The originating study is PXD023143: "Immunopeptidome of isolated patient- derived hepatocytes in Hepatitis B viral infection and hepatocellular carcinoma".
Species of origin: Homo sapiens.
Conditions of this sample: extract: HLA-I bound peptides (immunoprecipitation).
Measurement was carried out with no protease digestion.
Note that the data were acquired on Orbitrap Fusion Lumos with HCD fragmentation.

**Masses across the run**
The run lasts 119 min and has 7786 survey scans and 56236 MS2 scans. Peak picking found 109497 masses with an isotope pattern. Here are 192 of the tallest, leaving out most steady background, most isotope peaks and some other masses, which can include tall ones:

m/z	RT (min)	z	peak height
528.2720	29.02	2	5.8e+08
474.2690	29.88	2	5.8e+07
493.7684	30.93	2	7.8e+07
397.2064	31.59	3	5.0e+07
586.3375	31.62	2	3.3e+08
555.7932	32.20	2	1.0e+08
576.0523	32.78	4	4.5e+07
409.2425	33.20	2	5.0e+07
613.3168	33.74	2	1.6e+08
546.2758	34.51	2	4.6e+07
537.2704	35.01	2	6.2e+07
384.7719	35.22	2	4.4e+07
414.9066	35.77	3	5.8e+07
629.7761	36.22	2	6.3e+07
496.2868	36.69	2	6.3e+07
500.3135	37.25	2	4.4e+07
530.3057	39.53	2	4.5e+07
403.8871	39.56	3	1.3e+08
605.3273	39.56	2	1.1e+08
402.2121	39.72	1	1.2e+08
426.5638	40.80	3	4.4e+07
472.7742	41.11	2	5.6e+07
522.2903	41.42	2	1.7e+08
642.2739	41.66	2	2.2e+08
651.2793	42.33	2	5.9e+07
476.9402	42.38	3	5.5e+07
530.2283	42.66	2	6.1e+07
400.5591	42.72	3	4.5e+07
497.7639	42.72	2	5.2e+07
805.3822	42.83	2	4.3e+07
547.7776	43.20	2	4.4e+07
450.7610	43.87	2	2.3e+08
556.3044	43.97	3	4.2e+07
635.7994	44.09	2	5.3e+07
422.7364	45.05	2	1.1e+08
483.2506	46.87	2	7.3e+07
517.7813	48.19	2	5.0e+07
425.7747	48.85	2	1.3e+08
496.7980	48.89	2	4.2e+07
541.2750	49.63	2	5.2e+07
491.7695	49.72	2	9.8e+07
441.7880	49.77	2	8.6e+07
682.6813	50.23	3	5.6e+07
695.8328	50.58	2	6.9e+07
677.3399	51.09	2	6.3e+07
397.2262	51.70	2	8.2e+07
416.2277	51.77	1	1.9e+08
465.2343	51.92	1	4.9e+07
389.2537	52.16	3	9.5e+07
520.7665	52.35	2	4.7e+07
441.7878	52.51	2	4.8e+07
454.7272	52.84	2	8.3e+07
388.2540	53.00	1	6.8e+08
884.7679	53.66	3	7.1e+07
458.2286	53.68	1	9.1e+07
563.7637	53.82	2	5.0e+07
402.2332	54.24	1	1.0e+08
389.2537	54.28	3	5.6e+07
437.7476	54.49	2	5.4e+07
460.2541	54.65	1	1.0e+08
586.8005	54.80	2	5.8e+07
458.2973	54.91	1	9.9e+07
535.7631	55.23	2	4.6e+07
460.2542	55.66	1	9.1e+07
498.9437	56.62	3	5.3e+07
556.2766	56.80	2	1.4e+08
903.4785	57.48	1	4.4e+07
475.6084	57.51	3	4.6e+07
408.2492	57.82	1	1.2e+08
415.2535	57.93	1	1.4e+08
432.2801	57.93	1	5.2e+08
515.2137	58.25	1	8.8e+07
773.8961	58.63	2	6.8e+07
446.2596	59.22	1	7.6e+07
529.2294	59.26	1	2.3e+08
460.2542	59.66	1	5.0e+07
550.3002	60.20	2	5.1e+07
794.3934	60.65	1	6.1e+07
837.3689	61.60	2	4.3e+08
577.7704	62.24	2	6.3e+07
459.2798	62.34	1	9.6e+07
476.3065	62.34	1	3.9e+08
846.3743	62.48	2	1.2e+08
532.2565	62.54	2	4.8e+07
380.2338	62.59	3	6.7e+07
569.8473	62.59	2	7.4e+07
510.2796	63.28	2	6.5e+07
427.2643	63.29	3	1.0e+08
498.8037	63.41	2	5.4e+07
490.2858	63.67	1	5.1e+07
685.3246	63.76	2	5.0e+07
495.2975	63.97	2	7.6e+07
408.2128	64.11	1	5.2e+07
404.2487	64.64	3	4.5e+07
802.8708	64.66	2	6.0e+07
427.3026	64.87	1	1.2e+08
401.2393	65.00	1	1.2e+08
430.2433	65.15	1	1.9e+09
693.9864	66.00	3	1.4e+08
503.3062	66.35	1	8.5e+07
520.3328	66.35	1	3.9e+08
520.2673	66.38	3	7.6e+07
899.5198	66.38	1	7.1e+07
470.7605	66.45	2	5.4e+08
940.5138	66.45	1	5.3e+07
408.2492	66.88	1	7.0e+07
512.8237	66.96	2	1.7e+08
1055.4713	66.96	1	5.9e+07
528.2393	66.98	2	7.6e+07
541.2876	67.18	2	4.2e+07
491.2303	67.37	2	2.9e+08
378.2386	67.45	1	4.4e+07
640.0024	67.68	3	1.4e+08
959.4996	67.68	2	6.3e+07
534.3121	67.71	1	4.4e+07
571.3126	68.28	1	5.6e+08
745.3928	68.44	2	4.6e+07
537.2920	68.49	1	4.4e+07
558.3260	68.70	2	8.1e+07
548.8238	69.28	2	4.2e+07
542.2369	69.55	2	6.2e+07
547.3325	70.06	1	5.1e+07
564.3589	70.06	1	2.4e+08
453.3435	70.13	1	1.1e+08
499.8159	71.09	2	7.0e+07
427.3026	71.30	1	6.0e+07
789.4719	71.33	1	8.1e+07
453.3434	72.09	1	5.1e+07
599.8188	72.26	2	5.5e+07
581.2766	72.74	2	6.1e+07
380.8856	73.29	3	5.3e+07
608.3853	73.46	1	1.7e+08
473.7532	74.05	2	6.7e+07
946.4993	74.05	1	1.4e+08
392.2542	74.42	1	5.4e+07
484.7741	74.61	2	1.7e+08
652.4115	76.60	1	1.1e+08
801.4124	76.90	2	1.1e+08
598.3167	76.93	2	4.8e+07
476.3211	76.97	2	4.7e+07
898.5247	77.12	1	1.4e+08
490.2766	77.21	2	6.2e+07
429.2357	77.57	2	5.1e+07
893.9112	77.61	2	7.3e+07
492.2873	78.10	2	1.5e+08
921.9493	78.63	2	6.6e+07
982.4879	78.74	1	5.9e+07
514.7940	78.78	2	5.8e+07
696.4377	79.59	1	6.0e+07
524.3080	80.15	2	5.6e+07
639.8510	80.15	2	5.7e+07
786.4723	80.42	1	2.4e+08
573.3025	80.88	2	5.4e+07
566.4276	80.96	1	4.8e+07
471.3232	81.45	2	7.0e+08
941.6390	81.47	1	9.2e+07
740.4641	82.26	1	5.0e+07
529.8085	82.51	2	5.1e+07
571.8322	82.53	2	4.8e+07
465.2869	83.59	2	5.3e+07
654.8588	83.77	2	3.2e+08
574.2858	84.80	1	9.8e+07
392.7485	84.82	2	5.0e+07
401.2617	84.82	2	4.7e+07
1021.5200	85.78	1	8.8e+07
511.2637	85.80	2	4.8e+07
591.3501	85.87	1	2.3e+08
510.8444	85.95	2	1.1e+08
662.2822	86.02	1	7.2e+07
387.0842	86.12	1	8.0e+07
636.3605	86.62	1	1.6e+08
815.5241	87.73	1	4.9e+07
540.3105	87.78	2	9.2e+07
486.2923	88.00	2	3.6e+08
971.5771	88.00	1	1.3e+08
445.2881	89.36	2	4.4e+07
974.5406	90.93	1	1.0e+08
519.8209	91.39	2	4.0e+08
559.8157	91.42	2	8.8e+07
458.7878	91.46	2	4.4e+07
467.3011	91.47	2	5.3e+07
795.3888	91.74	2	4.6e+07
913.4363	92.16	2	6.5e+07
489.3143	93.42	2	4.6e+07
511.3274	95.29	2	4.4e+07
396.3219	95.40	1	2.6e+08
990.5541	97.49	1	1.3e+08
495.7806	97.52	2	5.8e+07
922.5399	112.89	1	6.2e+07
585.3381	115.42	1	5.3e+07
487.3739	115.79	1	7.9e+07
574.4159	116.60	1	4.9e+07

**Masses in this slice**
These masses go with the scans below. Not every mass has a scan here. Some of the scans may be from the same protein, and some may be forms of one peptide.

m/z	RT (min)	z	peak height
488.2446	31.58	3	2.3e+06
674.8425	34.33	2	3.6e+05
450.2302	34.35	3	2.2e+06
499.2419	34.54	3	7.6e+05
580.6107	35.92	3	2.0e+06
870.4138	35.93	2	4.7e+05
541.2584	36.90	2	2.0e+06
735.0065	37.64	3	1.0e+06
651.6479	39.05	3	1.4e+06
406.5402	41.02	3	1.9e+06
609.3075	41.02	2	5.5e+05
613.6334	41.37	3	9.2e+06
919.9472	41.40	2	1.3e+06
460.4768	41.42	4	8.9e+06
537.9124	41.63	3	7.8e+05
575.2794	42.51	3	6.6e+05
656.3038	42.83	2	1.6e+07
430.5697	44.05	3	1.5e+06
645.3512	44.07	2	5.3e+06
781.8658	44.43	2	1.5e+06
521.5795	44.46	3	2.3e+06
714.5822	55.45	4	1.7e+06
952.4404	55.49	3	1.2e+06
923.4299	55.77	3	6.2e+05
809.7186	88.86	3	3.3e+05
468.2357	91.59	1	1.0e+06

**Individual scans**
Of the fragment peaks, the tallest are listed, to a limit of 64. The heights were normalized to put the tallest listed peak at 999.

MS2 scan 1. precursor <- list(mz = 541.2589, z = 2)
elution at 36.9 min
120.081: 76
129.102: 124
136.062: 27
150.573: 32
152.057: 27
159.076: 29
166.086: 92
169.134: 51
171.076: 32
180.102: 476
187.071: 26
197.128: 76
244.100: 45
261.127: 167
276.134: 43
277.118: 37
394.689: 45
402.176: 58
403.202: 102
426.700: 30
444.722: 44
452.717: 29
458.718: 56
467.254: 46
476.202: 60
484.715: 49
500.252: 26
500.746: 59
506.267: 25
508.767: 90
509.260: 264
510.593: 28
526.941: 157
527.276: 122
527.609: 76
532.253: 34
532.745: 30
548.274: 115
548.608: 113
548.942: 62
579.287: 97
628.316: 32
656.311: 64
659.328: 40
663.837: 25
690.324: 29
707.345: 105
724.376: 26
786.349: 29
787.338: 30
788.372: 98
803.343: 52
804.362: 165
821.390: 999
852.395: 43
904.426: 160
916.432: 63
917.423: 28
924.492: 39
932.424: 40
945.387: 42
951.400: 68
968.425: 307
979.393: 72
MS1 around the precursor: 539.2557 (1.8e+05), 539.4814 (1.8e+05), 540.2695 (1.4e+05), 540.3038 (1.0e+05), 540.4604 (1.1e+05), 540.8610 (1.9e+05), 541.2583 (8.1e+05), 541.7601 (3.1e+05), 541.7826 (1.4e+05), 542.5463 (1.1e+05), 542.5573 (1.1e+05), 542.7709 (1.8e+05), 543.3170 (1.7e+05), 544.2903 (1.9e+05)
Peak labels:
166.086  y1 +F
579.287  y4 +REQ
707.345  y5 +Q
821.390  y6 +N
968.425  y7 +M[Oxidation]
484.715  y7++
261.127  b2 +IM[Oxidation]
659.328  b5 +NQR
788.372  b6 +E
394.689  b6++
916.432  b7 +Q
458.718  b7++
276.134  y2-H2O
277.118  y2-NH3
690.324  y5-NH3
804.362  y6-NH3
904.426  y7-CH4SO
951.400  y7-NH3
452.717  y7-CH4SO++
476.202  y7-NH3++
197.128  b2-CH4SO
724.376  b6-CH4SO
509.260  parent-CH4SO++
532.253  parent-H2O++
532.745  parent-NH3++
120.081  Imm-F
Top hit: IM[Oxidation]NQREQF, probability 0.99

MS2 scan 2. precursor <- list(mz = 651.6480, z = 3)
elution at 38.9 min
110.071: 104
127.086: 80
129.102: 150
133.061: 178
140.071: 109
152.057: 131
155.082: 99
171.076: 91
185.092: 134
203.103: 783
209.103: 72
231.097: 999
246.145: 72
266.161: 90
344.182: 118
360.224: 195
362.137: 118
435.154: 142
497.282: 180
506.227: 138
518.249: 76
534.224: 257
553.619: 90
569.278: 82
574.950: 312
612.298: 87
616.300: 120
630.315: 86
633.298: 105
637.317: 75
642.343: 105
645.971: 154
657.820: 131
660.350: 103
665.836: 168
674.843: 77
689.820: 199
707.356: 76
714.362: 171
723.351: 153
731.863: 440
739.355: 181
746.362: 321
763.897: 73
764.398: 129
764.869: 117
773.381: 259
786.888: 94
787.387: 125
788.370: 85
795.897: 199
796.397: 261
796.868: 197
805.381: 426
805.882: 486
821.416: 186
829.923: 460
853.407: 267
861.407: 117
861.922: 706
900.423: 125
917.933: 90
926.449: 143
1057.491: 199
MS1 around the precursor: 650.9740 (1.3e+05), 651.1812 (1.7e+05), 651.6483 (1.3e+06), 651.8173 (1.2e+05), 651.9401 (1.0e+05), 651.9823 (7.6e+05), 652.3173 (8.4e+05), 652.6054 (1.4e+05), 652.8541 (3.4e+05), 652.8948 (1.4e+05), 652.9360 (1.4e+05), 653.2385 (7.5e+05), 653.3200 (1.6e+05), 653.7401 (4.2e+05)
Peak labels:
133.061  y1 +N
360.224  y3 +KV
497.282  y4 +H
660.350  y5 +Y
674.843  y10++
731.863  y11++ +N
805.381  y12++ +M[Oxidation]
861.922  y13++ +I
574.950  y13+++
926.449  y14++ +E
231.097  b2 +TE
344.182  b3 +I
861.407  b13++
665.836  y10-H2O++
723.351  y11-NH3++
773.381  y12-CH4SO++
796.868  y12-NH3++
829.923  y13-CH4SO++
853.407  y13-NH3++
917.933  y14-NH3++
203.103  a2
630.315  parent-CH4SO+++
645.971  parent-NH3+++
266.161  internal HK
110.071  Imm-H
805.882  y12++ iso1
Top hit: TEIM[Oxidation]NQREQFYHKVN, probability 0.99

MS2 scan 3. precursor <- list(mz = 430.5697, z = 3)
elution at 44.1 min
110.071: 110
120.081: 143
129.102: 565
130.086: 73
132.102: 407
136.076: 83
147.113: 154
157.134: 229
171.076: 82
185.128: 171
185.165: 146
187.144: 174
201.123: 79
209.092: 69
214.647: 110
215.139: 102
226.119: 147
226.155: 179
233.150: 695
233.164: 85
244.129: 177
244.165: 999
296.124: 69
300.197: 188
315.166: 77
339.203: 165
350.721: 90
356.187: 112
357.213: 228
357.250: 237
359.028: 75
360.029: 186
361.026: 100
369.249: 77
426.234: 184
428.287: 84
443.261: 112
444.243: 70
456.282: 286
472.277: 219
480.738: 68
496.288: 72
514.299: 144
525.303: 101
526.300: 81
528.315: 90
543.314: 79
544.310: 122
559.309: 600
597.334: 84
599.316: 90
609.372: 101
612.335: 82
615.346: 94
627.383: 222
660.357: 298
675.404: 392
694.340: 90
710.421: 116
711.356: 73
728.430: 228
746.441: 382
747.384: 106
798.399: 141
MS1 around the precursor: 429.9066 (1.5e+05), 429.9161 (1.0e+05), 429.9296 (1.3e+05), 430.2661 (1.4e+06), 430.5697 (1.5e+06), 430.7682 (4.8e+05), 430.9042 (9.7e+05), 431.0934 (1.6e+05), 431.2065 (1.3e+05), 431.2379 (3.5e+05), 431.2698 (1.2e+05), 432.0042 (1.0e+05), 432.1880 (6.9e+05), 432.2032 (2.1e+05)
Peak labels:
147.113  y1 +K
244.165  y2 +P
357.250  y3 +L
472.277  y4 +D
559.309  y5 +S
660.357  y6 +T
747.384  y7 +S
244.129  b2 +DK
357.213  b3 +L
456.282  b4 +V
543.314  b5 +S
129.102  y1-H2O
130.086  y1-NH3
226.155  y2-H2O
226.119  b2-H2O
339.203  b3-H2O
525.303  b5-H2O
612.335  b6-H2O
428.287  a4
Top hit: DKLVSSTSDLPK, probability 0.99

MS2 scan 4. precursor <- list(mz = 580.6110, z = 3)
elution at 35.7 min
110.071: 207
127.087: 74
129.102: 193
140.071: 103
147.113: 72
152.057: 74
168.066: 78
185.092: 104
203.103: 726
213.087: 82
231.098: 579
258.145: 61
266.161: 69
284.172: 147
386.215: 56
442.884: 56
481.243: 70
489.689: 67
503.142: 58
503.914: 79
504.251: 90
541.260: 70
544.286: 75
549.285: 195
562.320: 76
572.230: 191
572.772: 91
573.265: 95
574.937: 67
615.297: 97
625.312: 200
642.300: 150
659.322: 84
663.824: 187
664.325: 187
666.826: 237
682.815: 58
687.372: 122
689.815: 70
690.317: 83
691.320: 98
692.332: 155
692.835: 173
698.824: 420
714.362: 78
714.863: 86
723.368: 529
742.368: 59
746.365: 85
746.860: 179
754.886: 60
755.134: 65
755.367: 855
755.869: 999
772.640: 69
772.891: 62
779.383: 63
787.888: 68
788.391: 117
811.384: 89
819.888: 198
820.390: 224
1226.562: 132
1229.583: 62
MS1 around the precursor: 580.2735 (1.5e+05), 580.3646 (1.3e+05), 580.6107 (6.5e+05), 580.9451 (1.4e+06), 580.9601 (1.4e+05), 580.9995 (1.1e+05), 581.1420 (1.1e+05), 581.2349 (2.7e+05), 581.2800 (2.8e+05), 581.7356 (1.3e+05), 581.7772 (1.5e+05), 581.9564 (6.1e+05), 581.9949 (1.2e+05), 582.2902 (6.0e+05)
Compared with scan 2, this peptide measures about 213.11 Da lighter. Shared peaks include scan 2's b2. Moved by the same mass, divided by the ion's charge: that scan's y3 to 147.113 (y1 here), y4 to 284.172 (y2 here), y11++ to 625.312 (y9++ here), y12++ to 698.824 (y10++ here), y13++ to 755.367 (y11++ here).
Peak labels:
147.113  y1 +K
284.172  y2 +H
625.312  y9++
698.824  y10++ +M[Oxidation]
755.367  y11++ +I
503.914  y11+++
819.888  y12++ +E
231.098  b2 +TE
129.102  y1-H2O
266.161  y2-H2O
666.826  y10-CH4SO++
689.815  y10-H2O++
690.317  y10-NH3++
723.368  y11-CH4SO++
746.365  y11-H2O++
746.860  y11-NH3++
787.888  y12-CH4SO++
213.087  b2-H2O
541.260  b5-CH4SO
1229.583  b10-CH4SO
203.103  a2
574.937  parent-NH3+++
110.071  Imm-H
504.251  y11+++ iso1
755.869  y11++ iso1
788.391  y12-CH4SO++ iso1
820.390  y12++ iso1
Top hit: TEIM[Oxidation]NQREQFYHK, probability 0.99

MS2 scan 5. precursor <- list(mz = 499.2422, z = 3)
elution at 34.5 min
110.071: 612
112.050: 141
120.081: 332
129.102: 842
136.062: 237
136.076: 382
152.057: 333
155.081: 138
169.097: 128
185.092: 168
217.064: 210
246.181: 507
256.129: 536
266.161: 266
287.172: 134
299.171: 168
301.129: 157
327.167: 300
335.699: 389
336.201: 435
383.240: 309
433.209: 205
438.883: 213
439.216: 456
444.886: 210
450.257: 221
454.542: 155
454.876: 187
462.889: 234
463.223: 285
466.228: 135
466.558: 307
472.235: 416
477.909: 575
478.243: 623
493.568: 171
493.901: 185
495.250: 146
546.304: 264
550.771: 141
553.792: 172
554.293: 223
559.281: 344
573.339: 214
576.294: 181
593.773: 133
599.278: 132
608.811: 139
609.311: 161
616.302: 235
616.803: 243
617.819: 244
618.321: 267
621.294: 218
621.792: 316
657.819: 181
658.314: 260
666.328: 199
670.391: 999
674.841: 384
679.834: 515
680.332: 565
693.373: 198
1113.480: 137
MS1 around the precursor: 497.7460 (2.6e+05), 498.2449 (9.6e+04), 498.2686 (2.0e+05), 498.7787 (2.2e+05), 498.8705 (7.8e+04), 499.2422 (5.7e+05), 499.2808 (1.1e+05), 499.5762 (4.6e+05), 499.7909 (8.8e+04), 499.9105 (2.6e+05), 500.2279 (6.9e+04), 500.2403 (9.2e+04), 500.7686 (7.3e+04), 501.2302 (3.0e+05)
Peak labels:
246.181  y2 +KV
383.240  y3 +H
546.304  y4 +Y
693.373  y5 +F
553.792  y8++ +REQ
617.819  y9++ +Q
674.841  y10++ +N
1113.480  b8
608.811  y9-H2O++
609.311  y9-NH3++
666.328  y10-NH3++
477.909  parent-CH4SO+++
493.568  parent-NH3+++
576.294  internal FYHK
110.071  Imm-H
120.081  Imm-F
136.076  Imm-Y
478.243  parent-CH4SO+++ iso1
493.901  parent-NH3+++ iso1
554.293  y8++ iso1
618.321  y9++ iso1
Top hit: M[Oxidation]NQREQFYHKV, probability 0.99

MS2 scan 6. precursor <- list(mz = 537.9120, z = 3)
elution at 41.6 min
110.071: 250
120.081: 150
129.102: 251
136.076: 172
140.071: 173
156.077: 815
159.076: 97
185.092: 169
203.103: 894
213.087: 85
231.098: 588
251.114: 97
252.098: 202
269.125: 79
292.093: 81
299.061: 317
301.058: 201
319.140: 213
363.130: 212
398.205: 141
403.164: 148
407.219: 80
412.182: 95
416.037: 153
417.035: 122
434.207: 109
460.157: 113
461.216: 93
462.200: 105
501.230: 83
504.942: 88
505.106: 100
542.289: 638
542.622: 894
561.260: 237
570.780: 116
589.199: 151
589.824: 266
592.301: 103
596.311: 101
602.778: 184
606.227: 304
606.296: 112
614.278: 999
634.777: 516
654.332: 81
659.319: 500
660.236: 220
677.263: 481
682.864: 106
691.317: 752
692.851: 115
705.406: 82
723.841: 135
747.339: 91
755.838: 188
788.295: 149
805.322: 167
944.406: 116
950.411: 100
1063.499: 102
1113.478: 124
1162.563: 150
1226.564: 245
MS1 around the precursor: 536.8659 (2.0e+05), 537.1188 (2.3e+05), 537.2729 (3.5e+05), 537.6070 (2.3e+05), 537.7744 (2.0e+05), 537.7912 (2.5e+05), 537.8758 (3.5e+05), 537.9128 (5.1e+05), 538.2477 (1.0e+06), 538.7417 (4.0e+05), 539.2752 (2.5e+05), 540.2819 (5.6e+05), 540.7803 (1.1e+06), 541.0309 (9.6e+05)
Relative to scan 4, the neutral mass is about 128.10 Da lighter. The peaks in common include that scan's b2. Moved by the same mass, divided by the ion's charge: that scan's y2 to 156.077 (y1 here), y9++ to 561.260 (y8++ here), y10++ to 634.777 (y9++ here), y11++ to 691.317 (y10++ here), y11+++ to 461.216 (y10+++ here).
Peak labels:
156.077  y1 +H
319.140  y2 +Y
561.260  y8++
634.777  y9++ +M[Oxidation]
691.317  y10++ +I
461.216  y10+++
755.838  y11++ +E
231.098  b2 +TE
602.778  y9-CH4SO++
659.319  y10-CH4SO++
723.841  y11-CH4SO++
213.087  b2-H2O
203.103  a2
110.071  Imm-H
120.081  Imm-F
136.076  Imm-Y
Top hit: TEIM[Oxidation]NQREQFYH, probability 0.99

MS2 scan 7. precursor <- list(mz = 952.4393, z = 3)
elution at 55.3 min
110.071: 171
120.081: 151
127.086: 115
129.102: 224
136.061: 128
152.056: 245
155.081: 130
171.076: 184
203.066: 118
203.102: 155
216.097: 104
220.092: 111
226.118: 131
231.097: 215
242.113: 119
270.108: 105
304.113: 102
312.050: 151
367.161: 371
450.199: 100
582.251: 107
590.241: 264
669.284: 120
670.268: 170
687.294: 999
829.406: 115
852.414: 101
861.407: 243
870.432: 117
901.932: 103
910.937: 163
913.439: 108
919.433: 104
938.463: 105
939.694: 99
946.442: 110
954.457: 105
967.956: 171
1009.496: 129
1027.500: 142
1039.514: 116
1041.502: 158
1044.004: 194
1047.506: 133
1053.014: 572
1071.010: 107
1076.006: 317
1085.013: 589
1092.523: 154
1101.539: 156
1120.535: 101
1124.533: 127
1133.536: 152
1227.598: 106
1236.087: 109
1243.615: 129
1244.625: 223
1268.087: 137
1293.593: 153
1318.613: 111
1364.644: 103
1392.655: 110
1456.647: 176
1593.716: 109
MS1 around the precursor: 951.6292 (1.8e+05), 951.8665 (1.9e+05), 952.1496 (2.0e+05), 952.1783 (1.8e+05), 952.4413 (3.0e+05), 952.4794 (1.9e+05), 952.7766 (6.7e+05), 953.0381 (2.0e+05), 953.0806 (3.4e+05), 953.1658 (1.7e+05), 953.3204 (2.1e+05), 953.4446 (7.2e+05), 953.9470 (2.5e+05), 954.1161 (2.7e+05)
Peak labels:
220.092  y2 +NS
590.241  y6
687.294  y7 +P
919.433  y16++
231.097  b2 +TE
1293.593  b10
1456.647  b11 +Y
1593.716  b12 +H
861.407  b13++ +K
910.937  b14++ +V
967.956  b15++ +N
1041.502  b16++ +F
1085.013  b17++ +S
1133.536  b18++ +P
1268.087  b21++ +PGD
1318.613  b22++ +T
203.066  y2-NH3
304.113  y3-NH3
669.284  y7-H2O
670.268  y7-NH3
954.457  b8-CH4SO
1392.655  b11-CH4SO
852.414  b13-H2O++
901.932  b14-H2O++
1076.006  b17-H2O++
1124.533  b18-H2O++
203.102  a2
946.442  parent-H2O+++
127.086  internal PG-CO
155.081  internal PG
216.097  internal TN
270.108  internal PGD
367.161  internal PPGD
582.251  internal PPGDTN
110.071  Imm-H
120.081  Imm-F
Top hit: TEIM[Oxidation]NQREQFYHKVNFSPPGDTNS, probability 0.99

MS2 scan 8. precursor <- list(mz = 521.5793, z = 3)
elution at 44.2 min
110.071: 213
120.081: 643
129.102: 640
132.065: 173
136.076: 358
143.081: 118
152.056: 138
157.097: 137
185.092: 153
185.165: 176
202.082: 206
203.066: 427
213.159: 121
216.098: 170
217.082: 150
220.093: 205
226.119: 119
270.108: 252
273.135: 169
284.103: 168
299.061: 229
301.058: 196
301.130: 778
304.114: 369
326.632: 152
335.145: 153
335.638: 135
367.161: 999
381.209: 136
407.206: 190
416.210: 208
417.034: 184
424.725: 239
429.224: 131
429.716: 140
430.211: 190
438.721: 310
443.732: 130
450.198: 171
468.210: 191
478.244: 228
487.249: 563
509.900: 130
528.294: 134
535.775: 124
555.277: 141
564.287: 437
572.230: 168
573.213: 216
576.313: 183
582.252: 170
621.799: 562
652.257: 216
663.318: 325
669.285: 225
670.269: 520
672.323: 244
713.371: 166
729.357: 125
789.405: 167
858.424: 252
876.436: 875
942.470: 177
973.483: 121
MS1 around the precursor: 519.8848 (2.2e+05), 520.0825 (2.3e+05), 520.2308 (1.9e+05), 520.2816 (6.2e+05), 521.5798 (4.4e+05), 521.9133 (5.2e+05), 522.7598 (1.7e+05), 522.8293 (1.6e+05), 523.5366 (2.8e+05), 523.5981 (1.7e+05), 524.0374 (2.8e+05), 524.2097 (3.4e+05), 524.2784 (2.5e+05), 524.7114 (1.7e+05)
Against scan 7, the neutral mass is about 1292.58 Da lighter. Recurring here: that scan's y2. Moved by the same mass, divided by the ion's charge: that scan's b12 to 301.130 (b2 here), b17++ to 438.721 (b7++ here), b18++ to 487.249 (b8++ here), b21++ to 621.799 (b11++ here), b22++ to 672.323 (b12++ here).
Peak labels:
220.093  y2 +NS
301.130  b2 +YH
429.224  b3 +K
528.294  b4 +V
789.405  b6 +NF
876.436  b7 +S
438.721  b7++
973.483  b8 +P
487.249  b8++
535.775  b9++ +P
564.287  b10++ +G
621.799  b11++ +D
672.323  b12++ +T
202.082  y2-H2O
203.066  y2-NH3
304.114  y3-NH3
572.230  y6-H2O
573.213  y6-NH3
669.285  y7-H2O
670.269  y7-NH3
858.424  b7-H2O
429.716  b7-H2O++
430.211  b7-NH3++
478.244  b8-H2O++
555.277  b10-H2O++
663.318  b12-H2O++
273.135  a2
157.097  internal SP-CO
185.092  internal SP
216.098  internal TN
217.082  internal DT
270.108  internal PGD
367.161  internal PPGD
468.210  internal PPGDT
582.252  internal PPGDTN
110.071  Imm-H
120.081  Imm-F
136.076  Imm-Y
Top hit: YHKVNFSPPGDTNS, probability 0.99

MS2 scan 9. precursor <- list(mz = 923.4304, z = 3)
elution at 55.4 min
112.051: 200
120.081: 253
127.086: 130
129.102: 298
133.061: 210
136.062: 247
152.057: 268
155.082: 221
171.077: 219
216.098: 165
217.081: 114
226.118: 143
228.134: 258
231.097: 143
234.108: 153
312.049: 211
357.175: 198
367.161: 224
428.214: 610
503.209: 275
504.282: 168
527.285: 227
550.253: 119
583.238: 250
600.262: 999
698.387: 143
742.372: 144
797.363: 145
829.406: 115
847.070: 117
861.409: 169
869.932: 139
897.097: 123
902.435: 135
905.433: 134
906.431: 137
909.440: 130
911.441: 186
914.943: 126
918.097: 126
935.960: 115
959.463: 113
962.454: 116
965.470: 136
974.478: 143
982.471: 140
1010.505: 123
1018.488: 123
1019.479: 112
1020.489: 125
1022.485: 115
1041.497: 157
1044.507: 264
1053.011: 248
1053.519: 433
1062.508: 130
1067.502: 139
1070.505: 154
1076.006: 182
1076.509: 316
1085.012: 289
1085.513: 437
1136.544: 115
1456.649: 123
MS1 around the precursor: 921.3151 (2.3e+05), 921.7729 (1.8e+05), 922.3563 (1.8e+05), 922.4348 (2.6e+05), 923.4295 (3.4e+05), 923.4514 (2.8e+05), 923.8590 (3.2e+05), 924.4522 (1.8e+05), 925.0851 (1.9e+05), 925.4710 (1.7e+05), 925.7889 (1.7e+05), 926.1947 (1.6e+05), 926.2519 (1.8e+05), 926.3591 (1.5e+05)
Compared with scan 7, the neutral mass is about 87.03 Da lighter. Recurring here: scan 7's b2, b11, b13++, b16++ and b17++. Moved by the same mass: scan 7's y2 to 133.061 (y1 here), y6 to 503.209 (y5 here), y7 to 600.262 (y6 here).
Peak labels:
133.061  y1 +N
234.108  y2 +T
503.209  y5 +PGD
600.262  y6 +P
1018.488  y17++
231.097  b2 +TE
1456.649  b11
797.363  b12++ +H
861.409  b13++ +K
1041.497  b16++ +VNF
1085.012  b17++ +S
216.098  y2-H2O
217.081  y2-NH3
583.238  y6-NH3
902.435  b14-NH3++
1076.006  b17-H2O++
1076.509  b17-NH3++
367.161  internal PPGD
120.081  Imm-F
1085.513  b17++ iso1
Top hit: TEIM[Oxidation]NQREQFYHKVNFSPPGDTN, probability 0.90

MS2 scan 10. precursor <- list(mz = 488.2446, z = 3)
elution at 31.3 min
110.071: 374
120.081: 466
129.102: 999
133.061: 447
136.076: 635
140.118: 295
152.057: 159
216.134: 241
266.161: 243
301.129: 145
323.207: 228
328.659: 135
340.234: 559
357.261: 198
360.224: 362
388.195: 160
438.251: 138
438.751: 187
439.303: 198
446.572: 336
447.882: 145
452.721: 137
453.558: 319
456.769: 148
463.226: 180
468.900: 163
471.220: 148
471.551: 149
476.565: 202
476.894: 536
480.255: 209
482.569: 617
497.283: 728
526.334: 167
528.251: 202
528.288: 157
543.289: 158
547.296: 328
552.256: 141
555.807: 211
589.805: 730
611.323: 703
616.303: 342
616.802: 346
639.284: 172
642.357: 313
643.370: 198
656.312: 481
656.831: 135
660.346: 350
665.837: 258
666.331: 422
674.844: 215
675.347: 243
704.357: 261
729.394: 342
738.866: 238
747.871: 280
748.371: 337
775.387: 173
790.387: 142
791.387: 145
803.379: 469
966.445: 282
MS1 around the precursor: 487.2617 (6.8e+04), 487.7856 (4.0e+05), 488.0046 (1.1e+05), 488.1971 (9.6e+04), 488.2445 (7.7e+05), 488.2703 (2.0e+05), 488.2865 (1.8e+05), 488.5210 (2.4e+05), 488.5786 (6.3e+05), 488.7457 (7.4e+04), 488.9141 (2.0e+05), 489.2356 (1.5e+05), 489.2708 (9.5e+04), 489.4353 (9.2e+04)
Relative to scan 2, the neutral mass is about 490.21 Da lighter. Shared peaks include scan 2's y1, y3, y4, y5 and y10++. Moved by the same mass, divided by the ion's charge: scan 2's b13++ to 616.303 (b9++ here).
Peak labels:
133.061  y1 +N
360.224  y3 +KV
497.283  y4 +H
660.346  y5 +Y
674.844  y10++
528.251  b4
656.312  b5 +Q
328.659  b5++
803.379  b6 +F
966.445  b7 +Y
552.256  b8++ +H
616.303  b9++ +K
665.837  b10++ +V
480.255  y4-NH3
790.387  y6-NH3
666.331  y10-NH3++
639.284  b5-NH3
656.831  b10-H2O++
775.387  a6
482.569  parent-NH3+++
110.071  Imm-H
120.081  Imm-F
136.076  Imm-Y
616.802  b9++ iso1
675.347  y10++ iso1
791.387  y6-NH3 iso1
Top hit: NQREQFYHKVN, probability 0.99

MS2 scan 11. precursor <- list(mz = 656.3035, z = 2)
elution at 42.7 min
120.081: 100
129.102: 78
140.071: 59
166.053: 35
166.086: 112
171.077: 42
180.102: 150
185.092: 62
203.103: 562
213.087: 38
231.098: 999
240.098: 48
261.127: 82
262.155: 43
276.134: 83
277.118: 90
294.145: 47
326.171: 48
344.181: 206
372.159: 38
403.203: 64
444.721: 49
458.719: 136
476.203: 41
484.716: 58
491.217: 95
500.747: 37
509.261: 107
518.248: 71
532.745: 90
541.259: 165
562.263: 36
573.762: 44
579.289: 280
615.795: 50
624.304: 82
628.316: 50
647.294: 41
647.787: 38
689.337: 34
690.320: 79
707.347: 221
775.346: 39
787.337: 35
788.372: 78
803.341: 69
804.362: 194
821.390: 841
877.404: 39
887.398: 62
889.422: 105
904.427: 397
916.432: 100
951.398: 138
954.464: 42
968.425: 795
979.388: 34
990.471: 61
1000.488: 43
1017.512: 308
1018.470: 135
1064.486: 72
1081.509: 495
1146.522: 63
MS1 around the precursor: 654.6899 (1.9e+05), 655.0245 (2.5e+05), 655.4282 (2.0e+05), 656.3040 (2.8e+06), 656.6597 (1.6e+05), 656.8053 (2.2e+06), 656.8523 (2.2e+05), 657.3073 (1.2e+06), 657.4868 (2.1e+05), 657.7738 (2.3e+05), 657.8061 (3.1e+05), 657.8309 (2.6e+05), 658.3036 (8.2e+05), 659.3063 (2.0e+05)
Against scan 1, this peptide measures about 230.09 Da heavier. The peaks in common include that scan's y1, y4, y5, y6, y7 and y7++. Moved by the same mass, divided by the ion's charge: scan 1's b2 to 491.217 (b4 here), b5 to 889.422 (b7 here), b6 to 1018.470 (b8 here), b7 to 1146.522 (b9 here), b7++ to 573.762 (b9++ here).
Peak labels:
166.086  y1 +F
294.145  y2 +Q
579.289  y4 +RE
707.347  y5 +Q
821.390  y6 +N
968.425  y7 +M[Oxidation]
484.716  y7++
1081.509  y8 +I
541.259  y8++
231.098  b2 +TE
344.181  b3 +I
491.217  b4 +M[Oxidation]
889.422  b7 +NQR
1018.470  b8 +E
1146.522  b9 +Q
573.762  b9++
276.134  y2-H2O
277.118  y2-NH3
562.263  y4-NH3
689.337  y5-H2O
690.320  y5-NH3
804.362  y6-NH3
904.427  y7-CH4SO
951.398  y7-NH3
476.203  y7-NH3++
1017.512  y8-CH4SO
1064.486  y8-NH3
509.261  y8-CH4SO++
532.745  y8-NH3++
213.087  b2-H2O
326.171  b3-H2O
954.464  b8-CH4SO
203.103  a2
990.471  a8
624.304  parent-CH4SO++
647.294  parent-H2O++
647.787  parent-NH3++
261.127  internal IM[Oxidation]
120.081  Imm-F
Top hit: TEIM[Oxidation]NQREQF, probability 0.99

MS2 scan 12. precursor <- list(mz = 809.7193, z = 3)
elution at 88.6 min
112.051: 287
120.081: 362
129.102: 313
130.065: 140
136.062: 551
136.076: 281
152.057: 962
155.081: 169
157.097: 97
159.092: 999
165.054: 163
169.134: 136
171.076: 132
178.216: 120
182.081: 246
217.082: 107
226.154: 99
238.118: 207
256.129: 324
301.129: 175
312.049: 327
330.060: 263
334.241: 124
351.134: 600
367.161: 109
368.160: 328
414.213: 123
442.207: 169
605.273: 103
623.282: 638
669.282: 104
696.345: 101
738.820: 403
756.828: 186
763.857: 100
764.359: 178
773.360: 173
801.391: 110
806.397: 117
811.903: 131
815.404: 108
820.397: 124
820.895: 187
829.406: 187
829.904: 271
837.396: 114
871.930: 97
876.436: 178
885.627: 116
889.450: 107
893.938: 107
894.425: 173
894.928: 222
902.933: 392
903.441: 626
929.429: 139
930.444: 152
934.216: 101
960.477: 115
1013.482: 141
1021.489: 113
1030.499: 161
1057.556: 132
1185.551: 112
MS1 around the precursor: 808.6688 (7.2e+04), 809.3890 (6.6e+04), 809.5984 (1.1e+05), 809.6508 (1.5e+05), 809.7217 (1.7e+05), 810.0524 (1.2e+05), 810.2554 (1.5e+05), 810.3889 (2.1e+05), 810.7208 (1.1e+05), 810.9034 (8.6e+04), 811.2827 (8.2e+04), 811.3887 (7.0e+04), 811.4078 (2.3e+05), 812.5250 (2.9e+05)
Peak labels:
182.081  y1 +Y
368.160  y2 +W
623.282  y5 +PGT
1185.551  y10
301.129  b2 +YH
876.436  b7
829.406  b15++
902.933  b16++ +F
1030.499  b19++ +PGT
605.273  y5-H2O
763.857  b14-H2O++
820.397  b15-H2O++
820.895  b15-NH3++
893.938  b16-H2O++
894.425  b16-NH3++
1021.489  b19-H2O++
238.118  internal PGT-H2O
256.129  internal PGT
367.161  internal PPGD
442.207  internal PGTW
120.081  Imm-F
136.076  Imm-Y
159.092  Imm-W
764.359  b14-H2O++ iso1
829.904  b15++ iso1
894.928  b16-NH3++ iso1
903.441  b16++ iso1
Top hit: YHKVNFSPPGDTNSLFPGTWY, probability 0.90

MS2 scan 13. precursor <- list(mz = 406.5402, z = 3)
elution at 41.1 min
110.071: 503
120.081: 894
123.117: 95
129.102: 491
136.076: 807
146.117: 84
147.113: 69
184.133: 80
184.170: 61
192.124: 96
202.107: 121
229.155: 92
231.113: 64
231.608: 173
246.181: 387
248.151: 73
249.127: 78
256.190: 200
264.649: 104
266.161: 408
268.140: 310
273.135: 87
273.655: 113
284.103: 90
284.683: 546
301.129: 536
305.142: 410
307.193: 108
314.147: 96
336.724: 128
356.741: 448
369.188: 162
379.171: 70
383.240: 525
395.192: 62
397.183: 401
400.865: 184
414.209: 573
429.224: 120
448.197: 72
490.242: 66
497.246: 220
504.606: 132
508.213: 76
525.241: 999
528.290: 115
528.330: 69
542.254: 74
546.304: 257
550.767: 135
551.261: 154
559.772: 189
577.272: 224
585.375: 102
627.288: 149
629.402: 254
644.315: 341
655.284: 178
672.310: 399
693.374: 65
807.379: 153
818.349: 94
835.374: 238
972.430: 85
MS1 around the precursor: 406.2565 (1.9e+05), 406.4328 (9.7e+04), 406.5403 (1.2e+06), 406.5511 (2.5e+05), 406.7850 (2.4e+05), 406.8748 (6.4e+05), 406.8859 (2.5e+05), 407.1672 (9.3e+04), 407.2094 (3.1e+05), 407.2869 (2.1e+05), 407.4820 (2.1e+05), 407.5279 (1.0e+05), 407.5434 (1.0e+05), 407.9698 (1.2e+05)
Relative to scan 5, this peptide measures about 278.11 Da lighter. The peaks in common include that scan's y2, y3, y4 and y5. Shifted by that mass: that scan's b8 to 835.374 (b6 here).
Peak labels:
246.181  y2 +KV
383.240  y3 +H
192.124  y3++
546.304  y4 +Y
273.655  y4++
693.374  y5 +F
268.140  b2 +[Gln->pyro-Glu]-QR
397.183  b3 +E
525.241  b4 +Q
672.310  b5 +F
835.374  b6 +Y
972.430  b7 +H
550.767  b8++ +K
229.155  y2-NH3
528.290  y4-H2O
379.171  b3-H2O
508.213  b4-NH3
655.284  b5-NH3
818.349  b6-NH3
542.254  b8-NH3++
369.188  a3
497.246  a4
644.315  a5
807.379  a6
400.865  parent-NH3+++
266.161  internal HK
273.135  internal YH-CO
301.129  internal YH
414.209  internal REQ
429.224  internal YHK
448.197  internal FYH
110.071  Imm-H
120.081  Imm-F
136.076  Imm-Y
Top hit: [Gln->pyro-Glu]-QREQFYHKV, probability 0.99

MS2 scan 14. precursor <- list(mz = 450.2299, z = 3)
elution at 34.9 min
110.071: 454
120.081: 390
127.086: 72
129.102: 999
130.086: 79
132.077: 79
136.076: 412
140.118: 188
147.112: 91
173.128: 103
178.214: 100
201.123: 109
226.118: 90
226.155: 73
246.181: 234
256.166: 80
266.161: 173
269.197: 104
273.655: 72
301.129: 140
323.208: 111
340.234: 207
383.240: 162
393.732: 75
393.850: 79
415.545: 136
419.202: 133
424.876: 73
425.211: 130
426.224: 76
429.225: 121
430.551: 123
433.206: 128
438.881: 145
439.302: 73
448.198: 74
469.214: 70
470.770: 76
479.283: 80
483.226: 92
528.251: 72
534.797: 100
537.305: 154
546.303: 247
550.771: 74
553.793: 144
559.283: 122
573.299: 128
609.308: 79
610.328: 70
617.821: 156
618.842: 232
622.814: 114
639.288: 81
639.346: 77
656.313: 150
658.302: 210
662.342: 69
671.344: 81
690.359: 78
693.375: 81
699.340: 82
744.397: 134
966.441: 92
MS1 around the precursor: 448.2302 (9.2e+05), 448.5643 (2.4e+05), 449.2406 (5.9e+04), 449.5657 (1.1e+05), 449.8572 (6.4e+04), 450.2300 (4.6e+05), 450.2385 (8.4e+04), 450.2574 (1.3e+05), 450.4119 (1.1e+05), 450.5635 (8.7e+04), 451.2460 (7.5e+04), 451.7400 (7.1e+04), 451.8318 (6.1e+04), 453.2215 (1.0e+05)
Relative to scan 10, this peptide measures about 114.04 Da lighter. The peaks in common include scan 10's b4, b5 and b7. Moved by the same mass, divided by the ion's charge: scan 10's y3 to 246.181 (y2 here), y4 to 383.240 (y3 here), y5 to 546.303 (y4 here), y10++ to 617.821 (y9++ here).
Peak labels:
246.181  y2 +KV
383.240  y3 +H
546.303  y4 +Y
273.655  y4++
693.375  y5 +F
553.793  y8++ +REQ
617.821  y9++ +Q
528.251  b4
656.313  b5 +Q
966.441  b7 +FY
609.308  y9-NH3++
639.288  b5-NH3
429.225  internal YHK
448.198  internal FYH
110.071  Imm-H
120.081  Imm-F
136.076  Imm-Y
Top hit: NQREQFYHKV, probability 0.99

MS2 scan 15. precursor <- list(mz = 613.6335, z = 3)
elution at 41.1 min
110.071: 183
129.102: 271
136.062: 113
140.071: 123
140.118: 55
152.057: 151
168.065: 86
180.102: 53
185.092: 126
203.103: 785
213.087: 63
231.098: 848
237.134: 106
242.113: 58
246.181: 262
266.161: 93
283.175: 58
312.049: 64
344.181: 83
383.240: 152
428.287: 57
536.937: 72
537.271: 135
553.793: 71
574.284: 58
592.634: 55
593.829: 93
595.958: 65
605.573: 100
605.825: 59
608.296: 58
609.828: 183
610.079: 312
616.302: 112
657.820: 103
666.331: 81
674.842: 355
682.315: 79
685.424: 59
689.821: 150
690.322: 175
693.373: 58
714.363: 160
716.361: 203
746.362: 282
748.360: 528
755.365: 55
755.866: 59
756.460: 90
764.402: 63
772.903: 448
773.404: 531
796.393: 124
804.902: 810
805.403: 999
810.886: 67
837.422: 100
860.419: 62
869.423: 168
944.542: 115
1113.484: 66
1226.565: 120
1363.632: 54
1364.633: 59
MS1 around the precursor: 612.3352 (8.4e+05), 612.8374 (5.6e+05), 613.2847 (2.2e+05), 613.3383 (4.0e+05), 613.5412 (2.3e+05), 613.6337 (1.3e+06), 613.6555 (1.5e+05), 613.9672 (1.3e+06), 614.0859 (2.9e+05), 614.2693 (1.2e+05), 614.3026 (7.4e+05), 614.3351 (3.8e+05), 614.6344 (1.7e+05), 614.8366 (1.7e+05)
Compared with scan 4, the neutral mass is about 99.07 Da heavier. Shared peaks include scan 4's b2. Shifted by that mass, divided by the ion's charge: scan 4's y1 to 246.181 (y2 here), y2 to 383.240 (y3 here), y9++ to 674.842 (y10++ here), y10++ to 748.360 (y11++ here), y11++ to 804.902 (y12++ here).
Peak labels:
246.181  y2 +KV
383.240  y3 +H
693.373  y5 +FY
553.793  y8++ +REQ
674.842  y10++ +NQ
748.360  y11++ +M[Oxidation]
804.902  y12++ +I
536.937  y12+++
869.423  y13++ +E
231.098  b2 +TE
344.181  b3 +I
666.331  y10-NH3++
716.361  y11-CH4SO++
772.903  y12-CH4SO++
796.393  y12-NH3++
837.422  y13-CH4SO++
860.419  y13-H2O++
213.087  b2-H2O
203.103  a2
266.161  internal HK
110.071  Imm-H
537.271  y12+++ iso1
773.404  y12-CH4SO++ iso1
805.403  y12++ iso1
Top hit: TEIM[Oxidation]NQREQFYHKV, probability 0.99

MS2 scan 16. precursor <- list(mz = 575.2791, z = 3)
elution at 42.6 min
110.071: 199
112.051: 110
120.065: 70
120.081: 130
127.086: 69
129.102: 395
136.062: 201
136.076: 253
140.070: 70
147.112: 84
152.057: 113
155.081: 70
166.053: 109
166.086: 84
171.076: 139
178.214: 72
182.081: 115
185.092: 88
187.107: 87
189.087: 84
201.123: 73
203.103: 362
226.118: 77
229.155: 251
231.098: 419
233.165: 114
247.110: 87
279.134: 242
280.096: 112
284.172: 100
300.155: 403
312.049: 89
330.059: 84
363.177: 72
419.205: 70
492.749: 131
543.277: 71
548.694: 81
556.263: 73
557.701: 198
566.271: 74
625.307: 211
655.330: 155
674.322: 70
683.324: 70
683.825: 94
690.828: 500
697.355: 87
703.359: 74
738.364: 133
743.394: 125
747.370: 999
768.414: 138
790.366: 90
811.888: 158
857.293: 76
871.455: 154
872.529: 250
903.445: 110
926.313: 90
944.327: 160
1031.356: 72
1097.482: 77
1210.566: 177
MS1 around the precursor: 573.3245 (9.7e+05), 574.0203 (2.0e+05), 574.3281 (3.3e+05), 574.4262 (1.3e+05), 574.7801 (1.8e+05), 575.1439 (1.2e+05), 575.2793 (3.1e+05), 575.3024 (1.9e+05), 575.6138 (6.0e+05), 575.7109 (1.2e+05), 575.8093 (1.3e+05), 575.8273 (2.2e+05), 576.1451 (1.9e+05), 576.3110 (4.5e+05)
Relative to scan 4, this peptide measures about 16.00 Da lighter. Shared peaks include that scan's b2, y1, y2 and y9++. Moved by the same mass, divided by the ion's charge: scan 4's y10++ to 690.828, y11++ to 747.370, y12++ to 811.888.
Peak labels:
147.112  y1 +K
284.172  y2 +H
625.307  y9++
690.828  y10++ +M
747.370  y11++ +I
811.888  y12++ +E
231.098  b2 +TE
129.102  y1-H2O
738.364  y11-H2O++
203.103  a2
110.071  Imm-H
120.081  Imm-F
136.076  Imm-Y
Top hit: TEIMNQREQFYHK, probability 0.99

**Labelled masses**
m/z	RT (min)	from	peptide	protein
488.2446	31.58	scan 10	NQREQFYHKVN	HMGCS2
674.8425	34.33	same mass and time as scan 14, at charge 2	NQREQFYHKV	HMGCS2
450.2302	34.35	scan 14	NQREQFYHKV	HMGCS2
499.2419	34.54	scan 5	M[Oxidation]NQREQFYHKV	HMGCS2
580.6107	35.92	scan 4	TEIM[Oxidation]NQREQFYHK	HMGCS2
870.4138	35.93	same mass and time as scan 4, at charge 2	TEIM[Oxidation]NQREQFYHK	HMGCS2
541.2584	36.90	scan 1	IM[Oxidation]NQREQF	HMGCS2
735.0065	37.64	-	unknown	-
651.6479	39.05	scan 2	TEIM[Oxidation]NQREQFYHKVN	HMGCS2
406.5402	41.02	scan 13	[Gln->pyro-Glu]-QREQFYHKV	HMGCS2
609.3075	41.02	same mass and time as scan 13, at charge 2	[Gln->pyro-Glu]-QREQFYHKV	HMGCS2
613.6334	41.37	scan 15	TEIM[Oxidation]NQREQFYHKV	HMGCS2
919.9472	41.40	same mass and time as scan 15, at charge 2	TEIM[Oxidation]NQREQFYHKV	HMGCS2
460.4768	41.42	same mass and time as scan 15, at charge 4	TEIM[Oxidation]NQREQFYHKV	HMGCS2
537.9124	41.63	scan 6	TEIM[Oxidation]NQREQFYH	HMGCS2
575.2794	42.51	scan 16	TEIMNQREQFYHK	HMGCS2
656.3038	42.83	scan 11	TEIM[Oxidation]NQREQF	HMGCS2
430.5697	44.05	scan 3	DKLVSSTSDLPK	HMGCS2
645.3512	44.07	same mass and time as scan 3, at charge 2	DKLVSSTSDLPK	HMGCS2
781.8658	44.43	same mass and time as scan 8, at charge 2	YHKVNFSPPGDTNS	HMGCS2
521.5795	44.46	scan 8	YHKVNFSPPGDTNS	HMGCS2
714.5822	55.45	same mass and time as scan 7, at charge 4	TEIM[Oxidation]NQREQFYHKVNFSPPGDTNS	HMGCS2
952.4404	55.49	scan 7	TEIM[Oxidation]NQREQFYHKVNFSPPGDTNS	HMGCS2
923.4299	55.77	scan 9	TEIM[Oxidation]NQREQFYHKVNFSPPGDTN	HMGCS2
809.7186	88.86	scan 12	YHKVNFSPPGDTNSLFPGTWY	HMGCS2
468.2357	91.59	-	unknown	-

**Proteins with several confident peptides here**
- Scans 1, 2, 3, 4, 5, 6, 7, 8, 9, 10, 11, 12, 13, 14, 15 and 16: 15 peptides of Hydroxymethylglutaryl-CoA synthase, mitochondrial (HMGCS2, P54868). These scans cover residues 436-447 and 461-491 of its 508 residues.